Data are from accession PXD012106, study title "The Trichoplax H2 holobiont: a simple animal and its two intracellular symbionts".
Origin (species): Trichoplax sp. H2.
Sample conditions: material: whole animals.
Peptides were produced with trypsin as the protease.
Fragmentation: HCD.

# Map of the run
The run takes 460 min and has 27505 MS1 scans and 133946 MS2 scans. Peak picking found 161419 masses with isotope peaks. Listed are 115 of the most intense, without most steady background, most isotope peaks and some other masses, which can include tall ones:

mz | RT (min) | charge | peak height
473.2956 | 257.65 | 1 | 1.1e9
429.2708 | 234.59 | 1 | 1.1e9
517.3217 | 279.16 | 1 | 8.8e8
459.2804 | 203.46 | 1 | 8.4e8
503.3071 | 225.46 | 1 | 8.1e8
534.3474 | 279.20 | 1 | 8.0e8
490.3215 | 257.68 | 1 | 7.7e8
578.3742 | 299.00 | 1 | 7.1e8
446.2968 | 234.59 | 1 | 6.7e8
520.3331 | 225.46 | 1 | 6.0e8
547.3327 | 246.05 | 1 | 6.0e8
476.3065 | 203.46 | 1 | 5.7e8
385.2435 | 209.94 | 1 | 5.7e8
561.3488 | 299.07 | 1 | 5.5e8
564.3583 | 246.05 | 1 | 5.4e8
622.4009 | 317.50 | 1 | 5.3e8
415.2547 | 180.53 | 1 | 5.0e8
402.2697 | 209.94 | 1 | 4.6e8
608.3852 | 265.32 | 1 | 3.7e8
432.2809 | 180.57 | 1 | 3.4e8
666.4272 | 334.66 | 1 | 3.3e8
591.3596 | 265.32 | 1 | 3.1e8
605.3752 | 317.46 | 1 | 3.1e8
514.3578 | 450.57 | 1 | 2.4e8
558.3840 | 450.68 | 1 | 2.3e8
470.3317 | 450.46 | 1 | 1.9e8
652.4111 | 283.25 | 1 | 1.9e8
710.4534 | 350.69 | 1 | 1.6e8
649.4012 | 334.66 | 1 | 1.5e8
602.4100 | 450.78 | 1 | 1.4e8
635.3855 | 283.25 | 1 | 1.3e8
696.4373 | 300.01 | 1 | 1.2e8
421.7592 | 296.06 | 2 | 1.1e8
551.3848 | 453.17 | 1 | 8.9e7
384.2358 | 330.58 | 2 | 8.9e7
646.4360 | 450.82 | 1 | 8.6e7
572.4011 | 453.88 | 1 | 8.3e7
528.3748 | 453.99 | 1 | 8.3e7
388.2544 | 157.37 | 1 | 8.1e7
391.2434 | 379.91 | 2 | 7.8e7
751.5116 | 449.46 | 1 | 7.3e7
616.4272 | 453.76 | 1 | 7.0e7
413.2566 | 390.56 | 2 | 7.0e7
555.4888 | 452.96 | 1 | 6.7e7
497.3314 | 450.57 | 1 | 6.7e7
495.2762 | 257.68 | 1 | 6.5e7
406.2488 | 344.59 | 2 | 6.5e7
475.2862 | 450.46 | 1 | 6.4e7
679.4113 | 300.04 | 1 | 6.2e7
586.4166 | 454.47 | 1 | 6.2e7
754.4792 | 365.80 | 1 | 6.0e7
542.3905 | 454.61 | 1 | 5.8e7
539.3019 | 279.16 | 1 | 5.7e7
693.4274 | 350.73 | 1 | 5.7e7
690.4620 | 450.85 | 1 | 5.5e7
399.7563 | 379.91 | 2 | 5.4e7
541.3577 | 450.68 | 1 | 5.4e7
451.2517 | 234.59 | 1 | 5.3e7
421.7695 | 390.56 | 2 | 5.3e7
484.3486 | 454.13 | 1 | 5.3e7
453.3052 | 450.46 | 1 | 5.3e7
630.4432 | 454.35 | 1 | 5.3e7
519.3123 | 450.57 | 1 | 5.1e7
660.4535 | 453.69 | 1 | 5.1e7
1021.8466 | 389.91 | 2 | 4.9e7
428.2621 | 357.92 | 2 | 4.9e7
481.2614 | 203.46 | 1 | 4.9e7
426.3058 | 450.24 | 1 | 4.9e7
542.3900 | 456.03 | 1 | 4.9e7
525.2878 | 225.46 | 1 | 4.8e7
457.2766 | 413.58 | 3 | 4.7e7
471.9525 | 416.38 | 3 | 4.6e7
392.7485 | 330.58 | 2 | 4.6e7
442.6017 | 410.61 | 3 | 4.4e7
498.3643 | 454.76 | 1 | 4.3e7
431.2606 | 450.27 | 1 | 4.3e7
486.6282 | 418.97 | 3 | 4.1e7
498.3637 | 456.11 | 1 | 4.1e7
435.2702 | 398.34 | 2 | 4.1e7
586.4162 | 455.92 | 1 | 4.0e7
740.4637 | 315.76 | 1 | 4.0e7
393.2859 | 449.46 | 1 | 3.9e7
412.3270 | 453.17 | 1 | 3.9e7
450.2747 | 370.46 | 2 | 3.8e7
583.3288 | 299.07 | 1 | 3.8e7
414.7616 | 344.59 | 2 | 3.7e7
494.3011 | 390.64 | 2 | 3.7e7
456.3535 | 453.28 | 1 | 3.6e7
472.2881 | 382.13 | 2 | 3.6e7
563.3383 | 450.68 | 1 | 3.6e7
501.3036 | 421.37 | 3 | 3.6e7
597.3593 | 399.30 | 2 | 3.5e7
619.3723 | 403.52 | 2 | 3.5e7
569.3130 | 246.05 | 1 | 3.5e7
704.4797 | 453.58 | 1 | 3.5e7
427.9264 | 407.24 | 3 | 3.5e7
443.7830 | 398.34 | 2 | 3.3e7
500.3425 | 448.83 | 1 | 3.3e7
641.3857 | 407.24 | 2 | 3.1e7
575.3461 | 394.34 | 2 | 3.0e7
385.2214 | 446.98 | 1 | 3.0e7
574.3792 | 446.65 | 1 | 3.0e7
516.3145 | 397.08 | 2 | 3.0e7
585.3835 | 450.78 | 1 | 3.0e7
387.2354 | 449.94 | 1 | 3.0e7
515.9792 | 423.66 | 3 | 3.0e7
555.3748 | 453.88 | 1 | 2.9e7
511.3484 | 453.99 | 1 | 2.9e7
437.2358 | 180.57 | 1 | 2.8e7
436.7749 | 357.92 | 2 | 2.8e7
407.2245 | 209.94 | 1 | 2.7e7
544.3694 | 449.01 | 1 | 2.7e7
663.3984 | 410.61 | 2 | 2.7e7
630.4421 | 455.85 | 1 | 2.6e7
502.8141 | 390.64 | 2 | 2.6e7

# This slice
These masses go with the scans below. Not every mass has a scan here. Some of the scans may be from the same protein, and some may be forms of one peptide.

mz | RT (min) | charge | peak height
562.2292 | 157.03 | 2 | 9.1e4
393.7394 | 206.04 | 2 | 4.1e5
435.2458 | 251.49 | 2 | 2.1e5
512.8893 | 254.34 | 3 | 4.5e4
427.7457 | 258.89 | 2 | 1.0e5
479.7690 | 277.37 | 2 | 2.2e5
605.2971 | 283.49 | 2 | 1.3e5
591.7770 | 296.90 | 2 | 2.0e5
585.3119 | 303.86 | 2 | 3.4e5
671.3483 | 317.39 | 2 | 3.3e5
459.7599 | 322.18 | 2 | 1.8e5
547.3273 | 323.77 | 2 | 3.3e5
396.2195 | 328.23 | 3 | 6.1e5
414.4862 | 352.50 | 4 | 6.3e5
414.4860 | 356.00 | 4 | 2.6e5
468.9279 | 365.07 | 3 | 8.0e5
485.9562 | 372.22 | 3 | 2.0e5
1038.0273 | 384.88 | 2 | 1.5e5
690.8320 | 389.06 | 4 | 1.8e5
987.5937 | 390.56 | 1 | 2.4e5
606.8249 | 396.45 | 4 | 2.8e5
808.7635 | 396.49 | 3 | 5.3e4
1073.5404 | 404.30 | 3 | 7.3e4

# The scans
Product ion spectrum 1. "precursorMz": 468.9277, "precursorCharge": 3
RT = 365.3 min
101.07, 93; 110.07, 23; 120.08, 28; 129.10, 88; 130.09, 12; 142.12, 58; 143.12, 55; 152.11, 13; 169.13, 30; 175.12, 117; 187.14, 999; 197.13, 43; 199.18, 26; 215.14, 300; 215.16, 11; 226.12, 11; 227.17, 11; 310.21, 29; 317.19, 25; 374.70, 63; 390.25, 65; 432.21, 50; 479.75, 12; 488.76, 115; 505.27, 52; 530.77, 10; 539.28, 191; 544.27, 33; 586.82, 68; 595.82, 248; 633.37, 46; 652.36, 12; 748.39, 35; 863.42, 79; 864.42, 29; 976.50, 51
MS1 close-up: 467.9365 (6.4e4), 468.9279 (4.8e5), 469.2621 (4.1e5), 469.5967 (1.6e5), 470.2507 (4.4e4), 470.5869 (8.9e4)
First choice: TLLTLDDKDSKR, 99%
Source protein: Small ribosomal subunit protein uS4 (TRIADDRAFT_35517, B3RPS2, Trichoplax adhaerens)
Peak labels:
175.12 → y(1)
187.14 → a(2)
197.13 → b(2)-18
199.18 → LL-28 internal
215.14 → b(2)
227.17 → LL internal
310.21 → b(3)-18
317.19 → y(5)^2
374.70 → y(6)^2
390.25 → y(3)
432.21 → y(7)^2
479.75 → y(8)-18^2
488.76 → y(8)^2
505.27 → y(4)
530.77 → y(9)-17^2
539.28 → y(9)^2
586.82 → y(10)-18^2
595.82 → y(10)^2
633.37 → y(5)
652.36 → y(11)^2
748.39 → y(6)
863.42 → y(7)
976.50 → y(8)

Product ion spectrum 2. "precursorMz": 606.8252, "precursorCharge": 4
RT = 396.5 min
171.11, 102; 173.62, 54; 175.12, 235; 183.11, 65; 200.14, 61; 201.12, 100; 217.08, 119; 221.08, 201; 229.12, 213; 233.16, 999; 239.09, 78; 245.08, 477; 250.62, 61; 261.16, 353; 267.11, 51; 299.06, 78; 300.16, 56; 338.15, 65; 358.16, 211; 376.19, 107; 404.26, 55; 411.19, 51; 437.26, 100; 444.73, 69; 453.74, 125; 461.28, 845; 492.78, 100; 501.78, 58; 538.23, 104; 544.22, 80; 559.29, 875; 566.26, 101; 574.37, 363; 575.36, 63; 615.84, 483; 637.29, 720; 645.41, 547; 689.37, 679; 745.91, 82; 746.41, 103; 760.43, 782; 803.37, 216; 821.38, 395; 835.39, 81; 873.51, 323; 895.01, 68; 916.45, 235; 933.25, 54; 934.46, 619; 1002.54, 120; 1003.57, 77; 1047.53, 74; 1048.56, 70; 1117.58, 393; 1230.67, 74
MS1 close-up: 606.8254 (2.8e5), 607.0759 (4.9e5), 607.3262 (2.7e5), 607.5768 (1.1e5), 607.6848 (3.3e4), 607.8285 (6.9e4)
First choice: VAEEHAPSIIFIDEIDAIGTKR, 99%
Source protein: 26S proteasome regulatory chain 4 (TRIADDRAFT_36673, B3SAJ1, Trichoplax adhaerens)
Peak labels:
171.11 → b(2)
175.12 → y(1)
183.11 → SI-18 internal
201.12 → SI internal
217.08 → DE-28 internal
229.12 → ID internal
233.16 → IF-28 internal
245.08 → DE internal
261.16 → IF internal
267.11 → EH internal
300.16 → b(3)
358.16 → IDE internal
376.19 → FID internal
404.26 → y(3)
411.19 → b(8)^2
437.26 → y(8)^2
461.28 → y(4)
492.78 → y(9)-18^2
501.78 → y(9)^2
559.29 → y(10)^2
566.26 → b(5)
574.37 → y(5)
615.84 → y(11)^2
637.29 → b(6)
645.41 → y(6)
689.37 → y(12)^2
745.91 → y(13)^2
746.41 → y(13)^2+i
760.43 → y(7)
803.37 → b(8)-18
821.38 → b(8)
873.51 → y(8)
916.45 → b(9)-18
934.46 → b(9)
1117.58 → y(10)
1230.67 → y(11)

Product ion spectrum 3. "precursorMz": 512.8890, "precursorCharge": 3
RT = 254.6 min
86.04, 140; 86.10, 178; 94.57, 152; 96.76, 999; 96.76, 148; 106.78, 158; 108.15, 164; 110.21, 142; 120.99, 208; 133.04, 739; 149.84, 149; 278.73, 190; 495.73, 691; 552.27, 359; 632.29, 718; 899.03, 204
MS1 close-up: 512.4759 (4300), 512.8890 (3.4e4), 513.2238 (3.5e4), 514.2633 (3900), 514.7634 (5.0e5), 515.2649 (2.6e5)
First choice: (ac)-AC(cam)C(cam)LSDEAREQR, 90%
Source protein: Guanine nucleotide-binding protein subunit alpha (TRIADDRAFT_64258, B3S7R3, Trichoplax adhaerens)
Peak labels:
86.10 → immonium L/I
133.04 → immonium C(cam)
495.73 → y(8)^2
552.27 → y(9)^2
632.29 → y(10)^2

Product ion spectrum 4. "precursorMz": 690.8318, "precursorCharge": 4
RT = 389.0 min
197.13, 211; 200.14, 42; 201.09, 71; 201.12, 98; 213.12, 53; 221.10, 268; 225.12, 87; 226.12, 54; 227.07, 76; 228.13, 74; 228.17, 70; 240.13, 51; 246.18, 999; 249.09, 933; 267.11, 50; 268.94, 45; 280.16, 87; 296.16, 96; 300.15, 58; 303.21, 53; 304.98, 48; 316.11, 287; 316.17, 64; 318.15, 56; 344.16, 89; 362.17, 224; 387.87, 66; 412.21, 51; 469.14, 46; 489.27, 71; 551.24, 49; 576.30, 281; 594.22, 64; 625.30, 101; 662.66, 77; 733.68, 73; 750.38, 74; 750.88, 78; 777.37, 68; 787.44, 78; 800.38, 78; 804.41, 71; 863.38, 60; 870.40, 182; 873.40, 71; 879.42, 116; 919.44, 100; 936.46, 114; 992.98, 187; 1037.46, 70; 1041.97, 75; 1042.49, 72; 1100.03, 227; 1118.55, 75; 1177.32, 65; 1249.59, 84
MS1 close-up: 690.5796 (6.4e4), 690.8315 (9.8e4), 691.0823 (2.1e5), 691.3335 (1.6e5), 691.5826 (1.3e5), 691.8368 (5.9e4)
First choice: M(ox)TLAEDVNLEEHIMAKDDLSGADVK, 99%
Source protein: 26S proteasome regulatory chain 4 (TRIADDRAFT_36673, B3SAJ1, Trichoplax adhaerens)
Peak labels:
200.14 → AK internal
201.09 → AE internal
201.12 → LS internal
221.10 → a(2)
228.13 → NL internal
228.17 → y(2)-18
246.18 → y(2)
249.09 → b(2)
267.11 → EH internal
316.11 → AED internal
316.17 → IMA internal
344.16 → b(3)-18
362.17 → b(3)
489.27 → y(5)
576.30 → y(6)
625.30 → y(12)^2
733.68 → y(20)^3
750.38 → y(14)^2
750.88 → y(14)^2+i
800.38 → y(22)^3
804.41 → y(8)
870.40 → y(16)-18^2
879.42 → y(16)^2
919.44 → y(9)
992.98 → y(18)^2
1100.03 → y(20)^2
1118.55 → y(11)
1249.59 → y(12)

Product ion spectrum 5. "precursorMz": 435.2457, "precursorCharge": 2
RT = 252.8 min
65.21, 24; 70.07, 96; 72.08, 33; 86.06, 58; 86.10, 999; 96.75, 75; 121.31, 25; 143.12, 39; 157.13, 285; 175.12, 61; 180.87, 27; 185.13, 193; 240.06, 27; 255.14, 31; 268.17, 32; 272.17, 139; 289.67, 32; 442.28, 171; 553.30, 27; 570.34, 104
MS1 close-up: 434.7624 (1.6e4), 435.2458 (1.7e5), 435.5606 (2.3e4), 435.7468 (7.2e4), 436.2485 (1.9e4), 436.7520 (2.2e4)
First choice: LADQGIPR, 99%
Source protein: FERM domain-containing protein (TRIADDRAFT_29123, B3S533, Trichoplax adhaerens)
Peak labels:
70.07 → immonium P
86.10 → immonium L/I
157.13 → a(2)
175.12 → y(1)
185.13 → b(2)
255.14 → y(2)-17
272.17 → y(2)
442.28 → y(4)
570.34 → y(5)

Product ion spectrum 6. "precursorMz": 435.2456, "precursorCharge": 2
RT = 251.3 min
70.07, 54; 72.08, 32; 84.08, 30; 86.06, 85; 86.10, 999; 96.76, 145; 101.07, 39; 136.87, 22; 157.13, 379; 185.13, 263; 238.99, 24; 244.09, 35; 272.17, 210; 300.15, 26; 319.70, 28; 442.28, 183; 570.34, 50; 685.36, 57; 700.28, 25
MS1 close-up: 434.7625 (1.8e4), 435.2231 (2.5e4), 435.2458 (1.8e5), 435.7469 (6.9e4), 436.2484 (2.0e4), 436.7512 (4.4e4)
The same precursor as scan 5, but 2 min earlier. Shared peaks include scan 5's b(2), y(2), y(4) and y(5).
First choice: LADQGIPR, 99%
Source protein: FERM domain-containing protein (TRIADDRAFT_29123, B3S533, Trichoplax adhaerens)
Peak labels:
70.07 → immonium P
86.10 → immonium L/I
101.07 → immonium Q
157.13 → a(2)
185.13 → b(2)
244.09 → DQ internal
272.17 → y(2)
300.15 → b(3)
442.28 → y(4)
570.34 → y(5)
685.36 → y(6)

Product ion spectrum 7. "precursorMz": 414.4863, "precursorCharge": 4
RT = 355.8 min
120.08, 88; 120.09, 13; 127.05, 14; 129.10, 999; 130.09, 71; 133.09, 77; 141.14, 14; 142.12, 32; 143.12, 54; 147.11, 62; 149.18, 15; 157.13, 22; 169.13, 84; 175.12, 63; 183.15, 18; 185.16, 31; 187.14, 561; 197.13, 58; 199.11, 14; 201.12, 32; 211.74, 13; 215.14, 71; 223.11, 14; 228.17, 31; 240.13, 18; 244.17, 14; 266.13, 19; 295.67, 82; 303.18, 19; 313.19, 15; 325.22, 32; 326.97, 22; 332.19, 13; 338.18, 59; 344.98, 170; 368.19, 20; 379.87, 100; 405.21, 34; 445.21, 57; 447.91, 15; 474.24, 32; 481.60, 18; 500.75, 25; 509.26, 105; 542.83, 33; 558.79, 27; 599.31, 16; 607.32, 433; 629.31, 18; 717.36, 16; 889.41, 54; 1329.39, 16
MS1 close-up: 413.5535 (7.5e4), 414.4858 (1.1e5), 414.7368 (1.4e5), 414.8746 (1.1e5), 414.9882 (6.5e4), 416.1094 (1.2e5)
First choice: TIVKPVKGDKN(deam)GNQR, 98%
Source protein: Large ribosomal subunit protein eL6 (TRIADDRAFT_37142, B3RMU2, Trichoplax adhaerens)
Peak labels:
175.12 → y(1)
187.14 → a(2)
197.13 → b(2)-18
215.14 → b(2)
303.18 → y(2)
325.22 → VKP internal
405.21 → y(11)^3
445.21 → y(8)^2
447.91 → y(12)^3
474.24 → y(4)
500.75 → y(9)-17^2
509.26 → y(9)^2
558.79 → y(10)^2
607.32 → y(11)^2
717.36 → y(6)
889.41 → y(8)

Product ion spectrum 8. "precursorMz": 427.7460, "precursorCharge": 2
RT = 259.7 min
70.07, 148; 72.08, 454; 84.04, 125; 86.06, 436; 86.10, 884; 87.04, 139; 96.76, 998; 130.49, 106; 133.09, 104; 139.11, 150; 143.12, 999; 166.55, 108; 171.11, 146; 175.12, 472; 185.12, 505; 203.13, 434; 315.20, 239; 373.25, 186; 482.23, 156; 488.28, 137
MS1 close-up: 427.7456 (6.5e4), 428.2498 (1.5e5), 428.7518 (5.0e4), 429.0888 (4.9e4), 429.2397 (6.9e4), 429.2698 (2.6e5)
First choice: (pyro)-QRVDVVR, 98%
Source protein: Guanine nucleotide-binding protein subunit alpha (TRIADDRAFT_64258, B3S7R3, Trichoplax adhaerens)
Peak labels:
72.08 → immonium V
84.04 → a(1)
175.12 → y(1)
373.25 → y(3)
482.23 → b(4)
488.28 → y(4)

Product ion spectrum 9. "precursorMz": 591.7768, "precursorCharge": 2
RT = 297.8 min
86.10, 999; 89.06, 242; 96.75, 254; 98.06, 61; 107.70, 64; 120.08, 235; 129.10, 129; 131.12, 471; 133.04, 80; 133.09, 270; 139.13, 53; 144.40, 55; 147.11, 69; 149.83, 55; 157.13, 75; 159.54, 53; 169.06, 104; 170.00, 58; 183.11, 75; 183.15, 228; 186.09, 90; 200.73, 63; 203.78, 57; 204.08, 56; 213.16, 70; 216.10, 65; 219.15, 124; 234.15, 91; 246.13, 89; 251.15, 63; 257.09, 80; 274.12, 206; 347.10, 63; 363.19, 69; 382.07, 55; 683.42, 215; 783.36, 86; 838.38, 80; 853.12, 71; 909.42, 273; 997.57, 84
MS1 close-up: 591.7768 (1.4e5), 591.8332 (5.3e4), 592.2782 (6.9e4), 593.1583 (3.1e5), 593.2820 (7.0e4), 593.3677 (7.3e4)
First choice: LC(cam)ADFNVESK, 99%
Source protein: Amine oxidase domain-containing protein (TRIADDRAFT_54930, B3RTE0, Trichoplax adhaerens)
Peak labels:
86.10 → immonium L/I
120.08 → immonium F
129.10 → y(1)-18
133.04 → immonium C(cam)
147.11 → y(1)
234.15 → y(2)
246.13 → a(2)
274.12 → b(2)
347.10 → C(cam)AD internal
363.19 → y(3)
838.38 → y(7)
909.42 → y(8)

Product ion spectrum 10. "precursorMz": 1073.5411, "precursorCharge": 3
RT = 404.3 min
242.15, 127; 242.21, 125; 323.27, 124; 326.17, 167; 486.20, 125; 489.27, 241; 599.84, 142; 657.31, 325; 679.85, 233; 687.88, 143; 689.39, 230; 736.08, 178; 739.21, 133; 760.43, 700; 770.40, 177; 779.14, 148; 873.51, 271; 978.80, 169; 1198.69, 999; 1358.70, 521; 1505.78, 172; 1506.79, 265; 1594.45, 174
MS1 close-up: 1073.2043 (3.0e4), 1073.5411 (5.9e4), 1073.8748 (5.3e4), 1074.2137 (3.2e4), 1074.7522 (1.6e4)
First choice: EAVEDIIQQSGNSEVIFC(cam)PLDLASLQSVR at M+1, 90%
Source protein: Retinol dehydrogenase 13 (TRIADDRAFT_37121, B3RKK3, Trichoplax adhaerens)
Peak labels:
326.17 → PLD internal
489.27 → y(4)
599.84 → y(11)^2
657.31 → b(6)
679.85 → y(12)^2
689.39 → y(6)
760.43 → y(7)
770.40 → b(7)
873.51 → y(8)
1198.69 → y(11)
1358.70 → y(12)
1505.78 → y(13)
1506.79 → y(13)+i

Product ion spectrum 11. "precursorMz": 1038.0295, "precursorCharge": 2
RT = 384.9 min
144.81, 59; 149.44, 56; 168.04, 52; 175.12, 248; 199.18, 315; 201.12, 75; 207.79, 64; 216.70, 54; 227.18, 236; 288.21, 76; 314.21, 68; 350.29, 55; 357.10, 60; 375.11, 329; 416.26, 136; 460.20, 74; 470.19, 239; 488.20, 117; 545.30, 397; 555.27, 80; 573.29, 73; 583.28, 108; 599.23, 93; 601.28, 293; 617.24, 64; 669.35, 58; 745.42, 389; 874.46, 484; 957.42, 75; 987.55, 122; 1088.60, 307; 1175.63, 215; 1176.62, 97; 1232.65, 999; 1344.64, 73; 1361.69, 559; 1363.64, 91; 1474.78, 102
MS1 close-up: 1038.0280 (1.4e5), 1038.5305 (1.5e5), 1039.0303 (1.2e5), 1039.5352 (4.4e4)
First choice: LLSGDDLEGSTIESIEQLR, 99%
Source protein: Signal recognition particle subunit SRP68 (TRIADDRAFT_52953, B3RMW7, Trichoplax adhaerens)
Peak labels:
175.12 → y(1)
199.18 → a(2)
201.12 → LS internal
227.18 → b(2)
288.21 → y(2)
314.21 → b(3)
375.11 → SGDD internal
416.26 → y(3)
545.30 → y(4)
583.28 → b(6)-18
601.28 → b(6)
745.42 → y(6)
874.46 → y(7)
987.55 → y(8)
1088.60 → y(9)
1175.63 → y(10)
1232.65 → y(11)
1361.69 → y(12)
1474.78 → y(13)

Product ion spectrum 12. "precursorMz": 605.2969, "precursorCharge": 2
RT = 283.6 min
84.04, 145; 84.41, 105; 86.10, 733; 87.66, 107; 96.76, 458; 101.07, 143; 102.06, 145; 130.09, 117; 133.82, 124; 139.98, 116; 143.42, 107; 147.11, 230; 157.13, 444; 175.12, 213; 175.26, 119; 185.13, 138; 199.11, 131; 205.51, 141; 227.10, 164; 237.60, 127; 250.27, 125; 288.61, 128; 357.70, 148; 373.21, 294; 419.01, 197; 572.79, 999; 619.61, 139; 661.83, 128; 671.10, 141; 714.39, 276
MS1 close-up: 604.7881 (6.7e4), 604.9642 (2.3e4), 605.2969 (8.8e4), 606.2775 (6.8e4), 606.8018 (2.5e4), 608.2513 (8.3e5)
First choice: none found

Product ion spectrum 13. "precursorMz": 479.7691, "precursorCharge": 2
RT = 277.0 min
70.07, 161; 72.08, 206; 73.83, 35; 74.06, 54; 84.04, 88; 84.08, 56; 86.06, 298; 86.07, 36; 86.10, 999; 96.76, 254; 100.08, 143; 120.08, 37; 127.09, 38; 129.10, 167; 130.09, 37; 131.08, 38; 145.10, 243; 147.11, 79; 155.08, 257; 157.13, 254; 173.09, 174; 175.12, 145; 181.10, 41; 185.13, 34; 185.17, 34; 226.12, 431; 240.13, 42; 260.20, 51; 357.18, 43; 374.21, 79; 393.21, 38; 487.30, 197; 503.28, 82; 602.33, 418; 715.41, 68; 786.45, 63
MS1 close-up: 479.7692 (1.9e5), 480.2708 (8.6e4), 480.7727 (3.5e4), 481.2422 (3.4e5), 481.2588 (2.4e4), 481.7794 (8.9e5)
First choice: ATAIDLAQR, 99%
Source protein: Retinol dehydrogenase 13 (TRIADDRAFT_37121, B3RKK3, Trichoplax adhaerens)
Peak labels:
74.06 → immonium T
84.04 → immonium Q-17
86.10 → immonium L/I
145.10 → a(2)
155.08 → b(2)-18
157.13 → AI-28 internal
173.09 → b(2)
175.12 → y(1)
185.13 → AI internal
226.12 → b(3)-18
374.21 → y(3)
487.30 → y(4)
602.33 → y(5)
715.41 → y(6)
786.45 → y(7)

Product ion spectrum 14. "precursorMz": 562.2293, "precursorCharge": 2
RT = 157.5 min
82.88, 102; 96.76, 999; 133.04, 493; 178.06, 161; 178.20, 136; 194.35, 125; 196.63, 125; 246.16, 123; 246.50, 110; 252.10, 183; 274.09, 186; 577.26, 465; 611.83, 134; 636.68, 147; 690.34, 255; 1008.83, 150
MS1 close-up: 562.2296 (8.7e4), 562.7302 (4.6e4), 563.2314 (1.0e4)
First choice: (ac)-AC(cam)C(cam)LSDEAR, 99%
Source protein: Guanine nucleotide-binding protein subunit alpha (TRIADDRAFT_64258, B3S7R3, Trichoplax adhaerens)
Peak labels:
133.04 → immonium C(cam)
246.16 → y(2)
274.09 → b(2)
577.26 → y(5)
690.34 → y(6)

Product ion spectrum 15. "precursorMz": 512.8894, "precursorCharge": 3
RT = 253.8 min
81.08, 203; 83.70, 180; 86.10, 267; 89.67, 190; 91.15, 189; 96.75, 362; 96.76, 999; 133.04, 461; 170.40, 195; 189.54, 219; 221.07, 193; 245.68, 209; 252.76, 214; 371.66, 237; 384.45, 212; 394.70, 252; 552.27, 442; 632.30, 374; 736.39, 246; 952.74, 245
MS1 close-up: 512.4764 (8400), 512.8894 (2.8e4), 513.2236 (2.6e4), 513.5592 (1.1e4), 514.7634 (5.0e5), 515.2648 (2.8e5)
First choice: (ac)-AC(cam)C(cam)LSDEAREQR, 90%
Source protein: Guanine nucleotide-binding protein subunit alpha (TRIADDRAFT_64258, B3S7R3, Trichoplax adhaerens)
Peak labels:
86.10 → immonium L/I
133.04 → immonium C(cam)
394.70 → y(6)^2
552.27 → y(9)^2
632.30 → y(10)^2

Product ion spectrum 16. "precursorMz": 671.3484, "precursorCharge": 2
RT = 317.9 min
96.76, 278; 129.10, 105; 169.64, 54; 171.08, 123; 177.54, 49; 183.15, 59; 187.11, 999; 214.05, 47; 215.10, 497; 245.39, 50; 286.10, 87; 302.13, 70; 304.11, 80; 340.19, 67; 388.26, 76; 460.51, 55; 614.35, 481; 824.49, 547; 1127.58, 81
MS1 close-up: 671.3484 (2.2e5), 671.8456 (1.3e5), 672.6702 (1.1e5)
First choice: DVSTDPLPELGAK, 90%
Source protein: Methyltransferase type 11 domain-containing protein (TRIADDRAFT_61353, B3SAR5, Trichoplax adhaerens)
Peak labels:
129.10 → y(1)-18
187.11 → a(2)
215.10 → b(2)
286.10 → STD-18 internal
302.13 → b(3)
304.11 → STD internal
340.19 → LPE internal
388.26 → y(4)
614.35 → y(6)
824.49 → y(8)
1127.58 → y(11)

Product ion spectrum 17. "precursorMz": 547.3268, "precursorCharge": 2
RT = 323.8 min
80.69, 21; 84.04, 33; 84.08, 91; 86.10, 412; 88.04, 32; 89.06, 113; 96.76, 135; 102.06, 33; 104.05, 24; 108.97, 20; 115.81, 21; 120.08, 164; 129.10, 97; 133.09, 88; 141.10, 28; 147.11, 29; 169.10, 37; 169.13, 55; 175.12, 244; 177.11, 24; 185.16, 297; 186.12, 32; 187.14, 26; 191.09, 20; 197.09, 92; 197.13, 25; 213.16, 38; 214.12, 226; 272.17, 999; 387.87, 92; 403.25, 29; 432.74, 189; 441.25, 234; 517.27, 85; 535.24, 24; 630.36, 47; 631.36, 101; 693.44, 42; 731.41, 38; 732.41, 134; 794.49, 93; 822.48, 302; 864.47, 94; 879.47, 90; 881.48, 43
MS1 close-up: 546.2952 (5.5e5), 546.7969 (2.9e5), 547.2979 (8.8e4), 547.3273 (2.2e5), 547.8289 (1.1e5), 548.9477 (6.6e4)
First choice: VLPVQREPR, 98%
Source protein: Large ribosomal subunit protein eL6 (TRIADDRAFT_37142, B3RMU2, Trichoplax adhaerens)
Peak labels:
84.04 → immonium E-18
86.10 → immonium L/I
102.06 → immonium E
169.13 → PV-28 internal
175.12 → y(1)
185.16 → a(2)
197.13 → PV internal
213.16 → b(2)
272.17 → y(2)
432.74 → y(7)-17^2
441.25 → y(7)^2
693.44 → b(6)
794.49 → a(7)
822.48 → b(7)
864.47 → y(7)-17
881.48 → y(7)

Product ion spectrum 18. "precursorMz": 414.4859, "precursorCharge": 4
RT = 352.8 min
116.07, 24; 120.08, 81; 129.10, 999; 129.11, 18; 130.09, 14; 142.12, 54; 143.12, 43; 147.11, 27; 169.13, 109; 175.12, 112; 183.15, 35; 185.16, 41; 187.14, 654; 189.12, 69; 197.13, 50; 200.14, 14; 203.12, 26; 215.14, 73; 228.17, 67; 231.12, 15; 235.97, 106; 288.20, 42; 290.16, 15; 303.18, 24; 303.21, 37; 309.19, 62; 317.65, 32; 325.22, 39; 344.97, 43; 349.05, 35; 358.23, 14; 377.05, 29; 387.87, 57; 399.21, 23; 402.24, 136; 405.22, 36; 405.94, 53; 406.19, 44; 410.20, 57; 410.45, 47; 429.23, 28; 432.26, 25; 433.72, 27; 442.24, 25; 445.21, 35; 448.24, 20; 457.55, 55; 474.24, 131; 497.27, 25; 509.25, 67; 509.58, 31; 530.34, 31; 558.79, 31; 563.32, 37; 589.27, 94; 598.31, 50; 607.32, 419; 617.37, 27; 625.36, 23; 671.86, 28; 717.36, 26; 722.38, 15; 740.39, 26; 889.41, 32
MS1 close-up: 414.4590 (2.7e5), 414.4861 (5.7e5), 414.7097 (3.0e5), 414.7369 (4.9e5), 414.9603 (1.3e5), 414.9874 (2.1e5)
The same precursor as scan 7, but 3 min earlier. Shared peaks include scan 7's y(4), y(6), y(8), y(8)^2, y(9)^2, y(10)^2, y(11)^2 and y(11)^3.
First choice: TIVKPVKGDKN(deam)GNQR, 99%
Source protein: Large ribosomal subunit protein eL6 (TRIADDRAFT_37142, B3RMU2, Trichoplax adhaerens)
Peak labels:
175.12 → y(1)
187.14 → a(2)
197.13 → b(2)-18
215.14 → b(2)
303.18 → y(2)
325.22 → VKP internal
399.21 → y(3)-18
405.22 → y(11)^3
445.21 → y(8)^2
474.24 → y(4)
497.27 → PVKGD internal
509.25 → y(9)^2
558.79 → y(10)^2
589.27 → y(5)
598.31 → y(11)-18^2
607.32 → y(11)^2
717.36 → y(6)
889.41 → y(8)

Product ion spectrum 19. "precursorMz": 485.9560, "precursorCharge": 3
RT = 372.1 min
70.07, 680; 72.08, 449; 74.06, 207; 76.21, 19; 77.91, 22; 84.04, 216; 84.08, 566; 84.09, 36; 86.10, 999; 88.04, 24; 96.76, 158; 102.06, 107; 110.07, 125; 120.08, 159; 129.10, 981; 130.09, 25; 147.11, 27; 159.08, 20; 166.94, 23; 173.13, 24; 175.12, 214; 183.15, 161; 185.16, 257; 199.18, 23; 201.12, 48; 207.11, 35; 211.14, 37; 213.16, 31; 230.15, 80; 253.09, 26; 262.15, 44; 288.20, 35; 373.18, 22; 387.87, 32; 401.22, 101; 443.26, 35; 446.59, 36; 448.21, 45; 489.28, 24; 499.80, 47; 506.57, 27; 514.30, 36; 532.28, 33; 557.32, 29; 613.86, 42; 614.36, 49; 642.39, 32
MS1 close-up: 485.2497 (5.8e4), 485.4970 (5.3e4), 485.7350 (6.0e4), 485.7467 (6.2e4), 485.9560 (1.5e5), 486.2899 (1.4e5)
First choice: TKLDISGVKLPER, 99%
Source protein: Large ribosomal subunit protein eL6 (TRIADDRAFT_37142, B3RMU2, Trichoplax adhaerens)
Peak labels:
70.07 → immonium P
72.08 → immonium V
74.06 → a(1)
84.04 → immonium E-18
84.08 → immonium K-17
86.10 → immonium L/I
88.04 → immonium D
102.06 → immonium E
173.13 → IS-28 internal
175.12 → y(1)
183.15 → LP-28 internal
201.12 → IS internal
211.14 → LP internal
230.15 → b(2)
401.22 → y(3)
443.26 → y(8)^2
499.80 → y(9)^2
514.30 → y(4)
557.32 → y(10)^2
613.86 → y(11)^2
614.36 → y(11)^2+i
642.39 → y(5)

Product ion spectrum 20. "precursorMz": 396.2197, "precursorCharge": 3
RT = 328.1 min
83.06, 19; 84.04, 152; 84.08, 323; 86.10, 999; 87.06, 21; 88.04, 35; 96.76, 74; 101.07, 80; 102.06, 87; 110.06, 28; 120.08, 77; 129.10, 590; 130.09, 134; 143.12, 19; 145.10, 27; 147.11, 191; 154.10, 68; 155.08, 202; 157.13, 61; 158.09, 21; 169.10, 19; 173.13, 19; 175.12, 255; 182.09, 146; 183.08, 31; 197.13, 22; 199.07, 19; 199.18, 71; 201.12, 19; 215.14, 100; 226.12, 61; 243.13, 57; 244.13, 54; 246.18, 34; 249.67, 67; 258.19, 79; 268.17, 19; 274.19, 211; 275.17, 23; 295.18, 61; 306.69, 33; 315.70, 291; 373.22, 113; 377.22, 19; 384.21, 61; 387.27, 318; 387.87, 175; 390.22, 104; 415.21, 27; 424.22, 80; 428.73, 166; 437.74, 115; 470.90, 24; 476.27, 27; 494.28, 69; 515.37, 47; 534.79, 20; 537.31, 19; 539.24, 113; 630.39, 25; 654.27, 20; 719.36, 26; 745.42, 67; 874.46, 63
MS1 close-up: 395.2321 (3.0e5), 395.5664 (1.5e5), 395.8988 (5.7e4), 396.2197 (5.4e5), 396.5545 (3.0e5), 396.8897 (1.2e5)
First choice: QALEDDKLVR, 99%
Source protein: Anoctamin (TRIADDRAFT_54261, B3RRJ5, Trichoplax adhaerens)
Peak labels:
84.04 → immonium E-18
84.08 → immonium K-17
86.10 → immonium L/I
88.04 → immonium D
101.07 → a(1)
102.06 → immonium E
158.09 → y(1)-17
175.12 → y(1)
182.09 → b(2)-18
183.08 → b(2)-17
215.14 → LE-28 internal
243.13 → LE internal
244.13 → DK internal
249.67 → y(4)-17^2
258.19 → y(4)^2
274.19 → y(2)
295.18 → b(3)-18
306.69 → y(5)-18^2
315.70 → y(5)^2
373.22 → y(6)^2
387.27 → y(3)
390.22 → prec-18^3
424.22 → b(4)-18
428.73 → y(7)-18^2
437.74 → y(7)^2
494.28 → y(8)^2
515.37 → y(4)
539.24 → b(5)-18
630.39 → y(5)
654.27 → b(6)-18
745.42 → y(6)
874.46 → y(7)

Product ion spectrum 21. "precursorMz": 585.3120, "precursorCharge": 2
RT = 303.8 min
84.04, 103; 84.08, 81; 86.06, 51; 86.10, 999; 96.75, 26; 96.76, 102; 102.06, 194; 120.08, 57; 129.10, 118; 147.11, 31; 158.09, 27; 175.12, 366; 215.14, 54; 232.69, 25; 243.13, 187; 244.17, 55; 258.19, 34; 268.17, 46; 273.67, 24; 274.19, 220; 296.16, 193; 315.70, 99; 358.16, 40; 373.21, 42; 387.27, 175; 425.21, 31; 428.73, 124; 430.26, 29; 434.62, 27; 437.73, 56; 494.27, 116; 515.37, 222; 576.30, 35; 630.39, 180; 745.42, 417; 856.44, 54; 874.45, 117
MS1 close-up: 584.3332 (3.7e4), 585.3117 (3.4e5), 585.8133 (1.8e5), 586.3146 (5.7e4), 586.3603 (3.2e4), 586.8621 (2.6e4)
Against scan 20, this peptide measures about 17.03 Da lighter. Recurring here: that scan's y(4), y(5), y(5)^2, y(6), y(6)^2, y(7), y(7)^2 and y(8)^2.
First choice: (pyro)-QALEDDKLVR, 99%
Source protein: Anoctamin (TRIADDRAFT_54261, B3RRJ5, Trichoplax adhaerens)
Peak labels:
84.04 → a(1)
84.08 → immonium K-17
86.10 → immonium L/I
102.06 → immonium E
158.09 → y(1)-17
175.12 → y(1)
215.14 → LE-28 internal
243.13 → LE internal
268.17 → a(3)
274.19 → y(2)
296.16 → b(3)
315.70 → y(5)^2
358.16 → LED internal
373.21 → y(6)^2
387.27 → y(3)
425.21 → b(4)
428.73 → y(7)-18^2
437.73 → y(7)^2
494.27 → y(8)^2
515.37 → y(4)
576.30 → prec-18^2
630.39 → y(5)
745.42 → y(6)
856.44 → y(7)-18
874.45 → y(7)

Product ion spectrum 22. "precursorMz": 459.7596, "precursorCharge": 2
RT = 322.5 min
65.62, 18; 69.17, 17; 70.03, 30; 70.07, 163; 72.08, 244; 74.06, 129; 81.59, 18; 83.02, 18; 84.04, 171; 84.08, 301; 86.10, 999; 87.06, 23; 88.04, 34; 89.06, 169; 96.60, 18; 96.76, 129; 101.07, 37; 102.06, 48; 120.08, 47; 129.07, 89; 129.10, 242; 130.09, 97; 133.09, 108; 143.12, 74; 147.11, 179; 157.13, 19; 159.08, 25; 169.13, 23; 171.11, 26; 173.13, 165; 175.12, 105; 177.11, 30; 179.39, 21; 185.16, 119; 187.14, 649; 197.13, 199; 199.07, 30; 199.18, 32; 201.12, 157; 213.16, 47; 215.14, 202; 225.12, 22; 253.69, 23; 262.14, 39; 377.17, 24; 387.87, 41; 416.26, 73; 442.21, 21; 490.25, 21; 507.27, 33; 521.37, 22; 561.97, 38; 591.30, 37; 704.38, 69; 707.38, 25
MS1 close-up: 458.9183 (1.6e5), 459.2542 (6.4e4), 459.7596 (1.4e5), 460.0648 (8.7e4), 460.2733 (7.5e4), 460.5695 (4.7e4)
Relative to scan 1, the neutral mass is about 486.26 Da lighter. Shared peaks include scan 1's b(2). Moved by the same mass: scan 1's y(5) to 147.11 (y(1) here), y(7) to 377.17 (y(3) here), y(8) to 490.25 (y(4) here).
First choice: TLLTLDDK, 99%
Source protein: Small ribosomal subunit protein uS4 (TRIADDRAFT_35517, B3RPS2, Trichoplax adhaerens)
Peak labels:
74.06 → a(1)
84.08 → immonium K-17
86.10 → immonium L/I
88.04 → immonium D
129.10 → y(1)-18
130.09 → y(1)-17
147.11 → y(1)
187.14 → a(2)
197.13 → b(2)-18
215.14 → b(2)
262.14 → y(2)
377.17 → y(3)
490.25 → y(4)
591.30 → y(5)
704.38 → y(6)

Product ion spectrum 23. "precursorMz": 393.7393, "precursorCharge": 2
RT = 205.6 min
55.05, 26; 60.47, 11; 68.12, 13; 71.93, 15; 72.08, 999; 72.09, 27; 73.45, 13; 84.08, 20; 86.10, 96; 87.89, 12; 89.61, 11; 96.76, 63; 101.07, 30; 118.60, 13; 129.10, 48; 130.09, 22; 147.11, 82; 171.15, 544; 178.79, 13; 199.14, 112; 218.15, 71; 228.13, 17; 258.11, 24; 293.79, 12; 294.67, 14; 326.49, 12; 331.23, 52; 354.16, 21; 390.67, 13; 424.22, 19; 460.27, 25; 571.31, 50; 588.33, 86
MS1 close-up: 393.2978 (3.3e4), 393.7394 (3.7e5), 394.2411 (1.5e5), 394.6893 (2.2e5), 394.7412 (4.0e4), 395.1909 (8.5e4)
First choice: VVQEIAK, 99%
Source protein: Large ribosomal subunit protein eL6 (TRIADDRAFT_37142, B3RMU2, Trichoplax adhaerens)
Peak labels:
72.08 → immonium V
84.08 → immonium K-17
86.10 → immonium L/I
101.07 → immonium Q
129.10 → y(1)-18
130.09 → y(1)-17
147.11 → y(1)
171.15 → a(2)
199.14 → b(2)
218.15 → y(2)
228.13 → VQ internal
258.11 → QE internal
294.67 → y(5)^2
331.23 → y(3)
460.27 → y(4)
571.31 → y(5)-17
588.33 → y(5)

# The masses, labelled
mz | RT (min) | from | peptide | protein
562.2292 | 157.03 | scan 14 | (ac)-AC(cam)C(cam)LSDEAR | Guanine nucleotide-binding protein subunit alpha (B3S7R3)
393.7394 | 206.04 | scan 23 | VVQEIAK | Large ribosomal subunit protein eL6 (B3RMU2)
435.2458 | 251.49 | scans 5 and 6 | LADQGIPR | FERM domain-containing protein (B3S533)
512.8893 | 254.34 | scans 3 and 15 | (ac)-AC(cam)C(cam)LSDEAREQR | Guanine nucleotide-binding protein subunit alpha (B3S7R3)
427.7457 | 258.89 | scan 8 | (pyro)-QRVDVVR | Guanine nucleotide-binding protein subunit alpha (B3S7R3)
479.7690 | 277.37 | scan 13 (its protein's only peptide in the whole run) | ATAIDLAQR | Retinol dehydrogenase 13 (B3RKK3) (rests on one peptide)
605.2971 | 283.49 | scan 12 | unlabelled | -
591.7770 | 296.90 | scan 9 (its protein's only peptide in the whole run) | LC(cam)ADFNVESK | Amine oxidase domain-containing protein (B3RTE0) (rests on one peptide)
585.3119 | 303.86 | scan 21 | (pyro)-QALEDDKLVR | Anoctamin (B3RRJ5)
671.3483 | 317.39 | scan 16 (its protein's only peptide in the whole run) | DVSTDPLPELGAK | Methyltransferase type 11 domain-containing protein (B3SAR5) (rests on one peptide)
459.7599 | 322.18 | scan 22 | TLLTLDDK | Small ribosomal subunit protein uS4 (B3RPS2)
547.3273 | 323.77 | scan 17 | VLPVQREPR | Large ribosomal subunit protein eL6 (B3RMU2)
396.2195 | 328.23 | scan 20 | QALEDDKLVR | Anoctamin (B3RRJ5)
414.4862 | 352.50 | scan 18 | TIVKPVKGDKN(deam)GNQR | Large ribosomal subunit protein eL6 (B3RMU2)
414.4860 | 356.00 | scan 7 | TIVKPVKGDKN(deam)GNQR | Large ribosomal subunit protein eL6 (B3RMU2)
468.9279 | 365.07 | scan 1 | TLLTLDDKDSKR | Small ribosomal subunit protein uS4 (B3RPS2)
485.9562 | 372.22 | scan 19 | TKLDISGVKLPER | Large ribosomal subunit protein eL6 (B3RMU2)
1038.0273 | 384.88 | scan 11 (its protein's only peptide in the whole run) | LLSGDDLEGSTIESIEQLR | Signal recognition particle subunit SRP68 (B3RMW7) (rests on one peptide)
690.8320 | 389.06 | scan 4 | M(ox)TLAEDVNLEEHIMAKDDLSGADVK | 26S proteasome regulatory chain 4 (B3SAJ1)
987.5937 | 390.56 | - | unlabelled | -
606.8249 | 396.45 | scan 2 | VAEEHAPSIIFIDEIDAIGTKR | 26S proteasome regulatory chain 4 (B3SAJ1)
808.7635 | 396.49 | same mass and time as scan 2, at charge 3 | VAEEHAPSIIFIDEIDAIGTKR | 26S proteasome regulatory chain 4 (B3SAJ1)
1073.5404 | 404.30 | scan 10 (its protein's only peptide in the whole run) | EAVEDIIQQSGNSEVIFC(cam)PLDLASLQSVR at M+1 | Retinol dehydrogenase 13 (B3RKK3) (rests on one peptide)

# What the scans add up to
- Scans 1 and 22: 2 peptides of Small ribosomal subunit protein uS4 (TRIADDRAFT_35517, B3RPS2, Trichoplax adhaerens). These scans cover residues 56-67 of its 194 residues.
- Scans 2 and 4: 2 peptides of 26S proteasome regulatory chain 4 (TRIADDRAFT_36673, B3SAJ1, Trichoplax adhaerens). These scans cover residues 245-266 and 345-369 of its 413 residues.
- Scans 3, 8, 14 and 15: 3 peptides of Guanine nucleotide-binding protein subunit alpha (TRIADDRAFT_64258, B3S7R3, Trichoplax adhaerens). These scans cover residues 2-13 and 102-108 of its 353 residues.
- Scans 7, 17, 18, 19 and 23: 4 peptides of Large ribosomal subunit protein eL6 (TRIADDRAFT_37142, B3RMU2, Trichoplax adhaerens). These scans cover residues 41-71 and 152-164 of its 239 residues.
- Scans 10 and 13: 2 peptides of Retinol dehydrogenase 13 (TRIADDRAFT_37121, B3RKK3, Trichoplax adhaerens). These scans cover residues 53-61 and 77-105 of its 323 residues.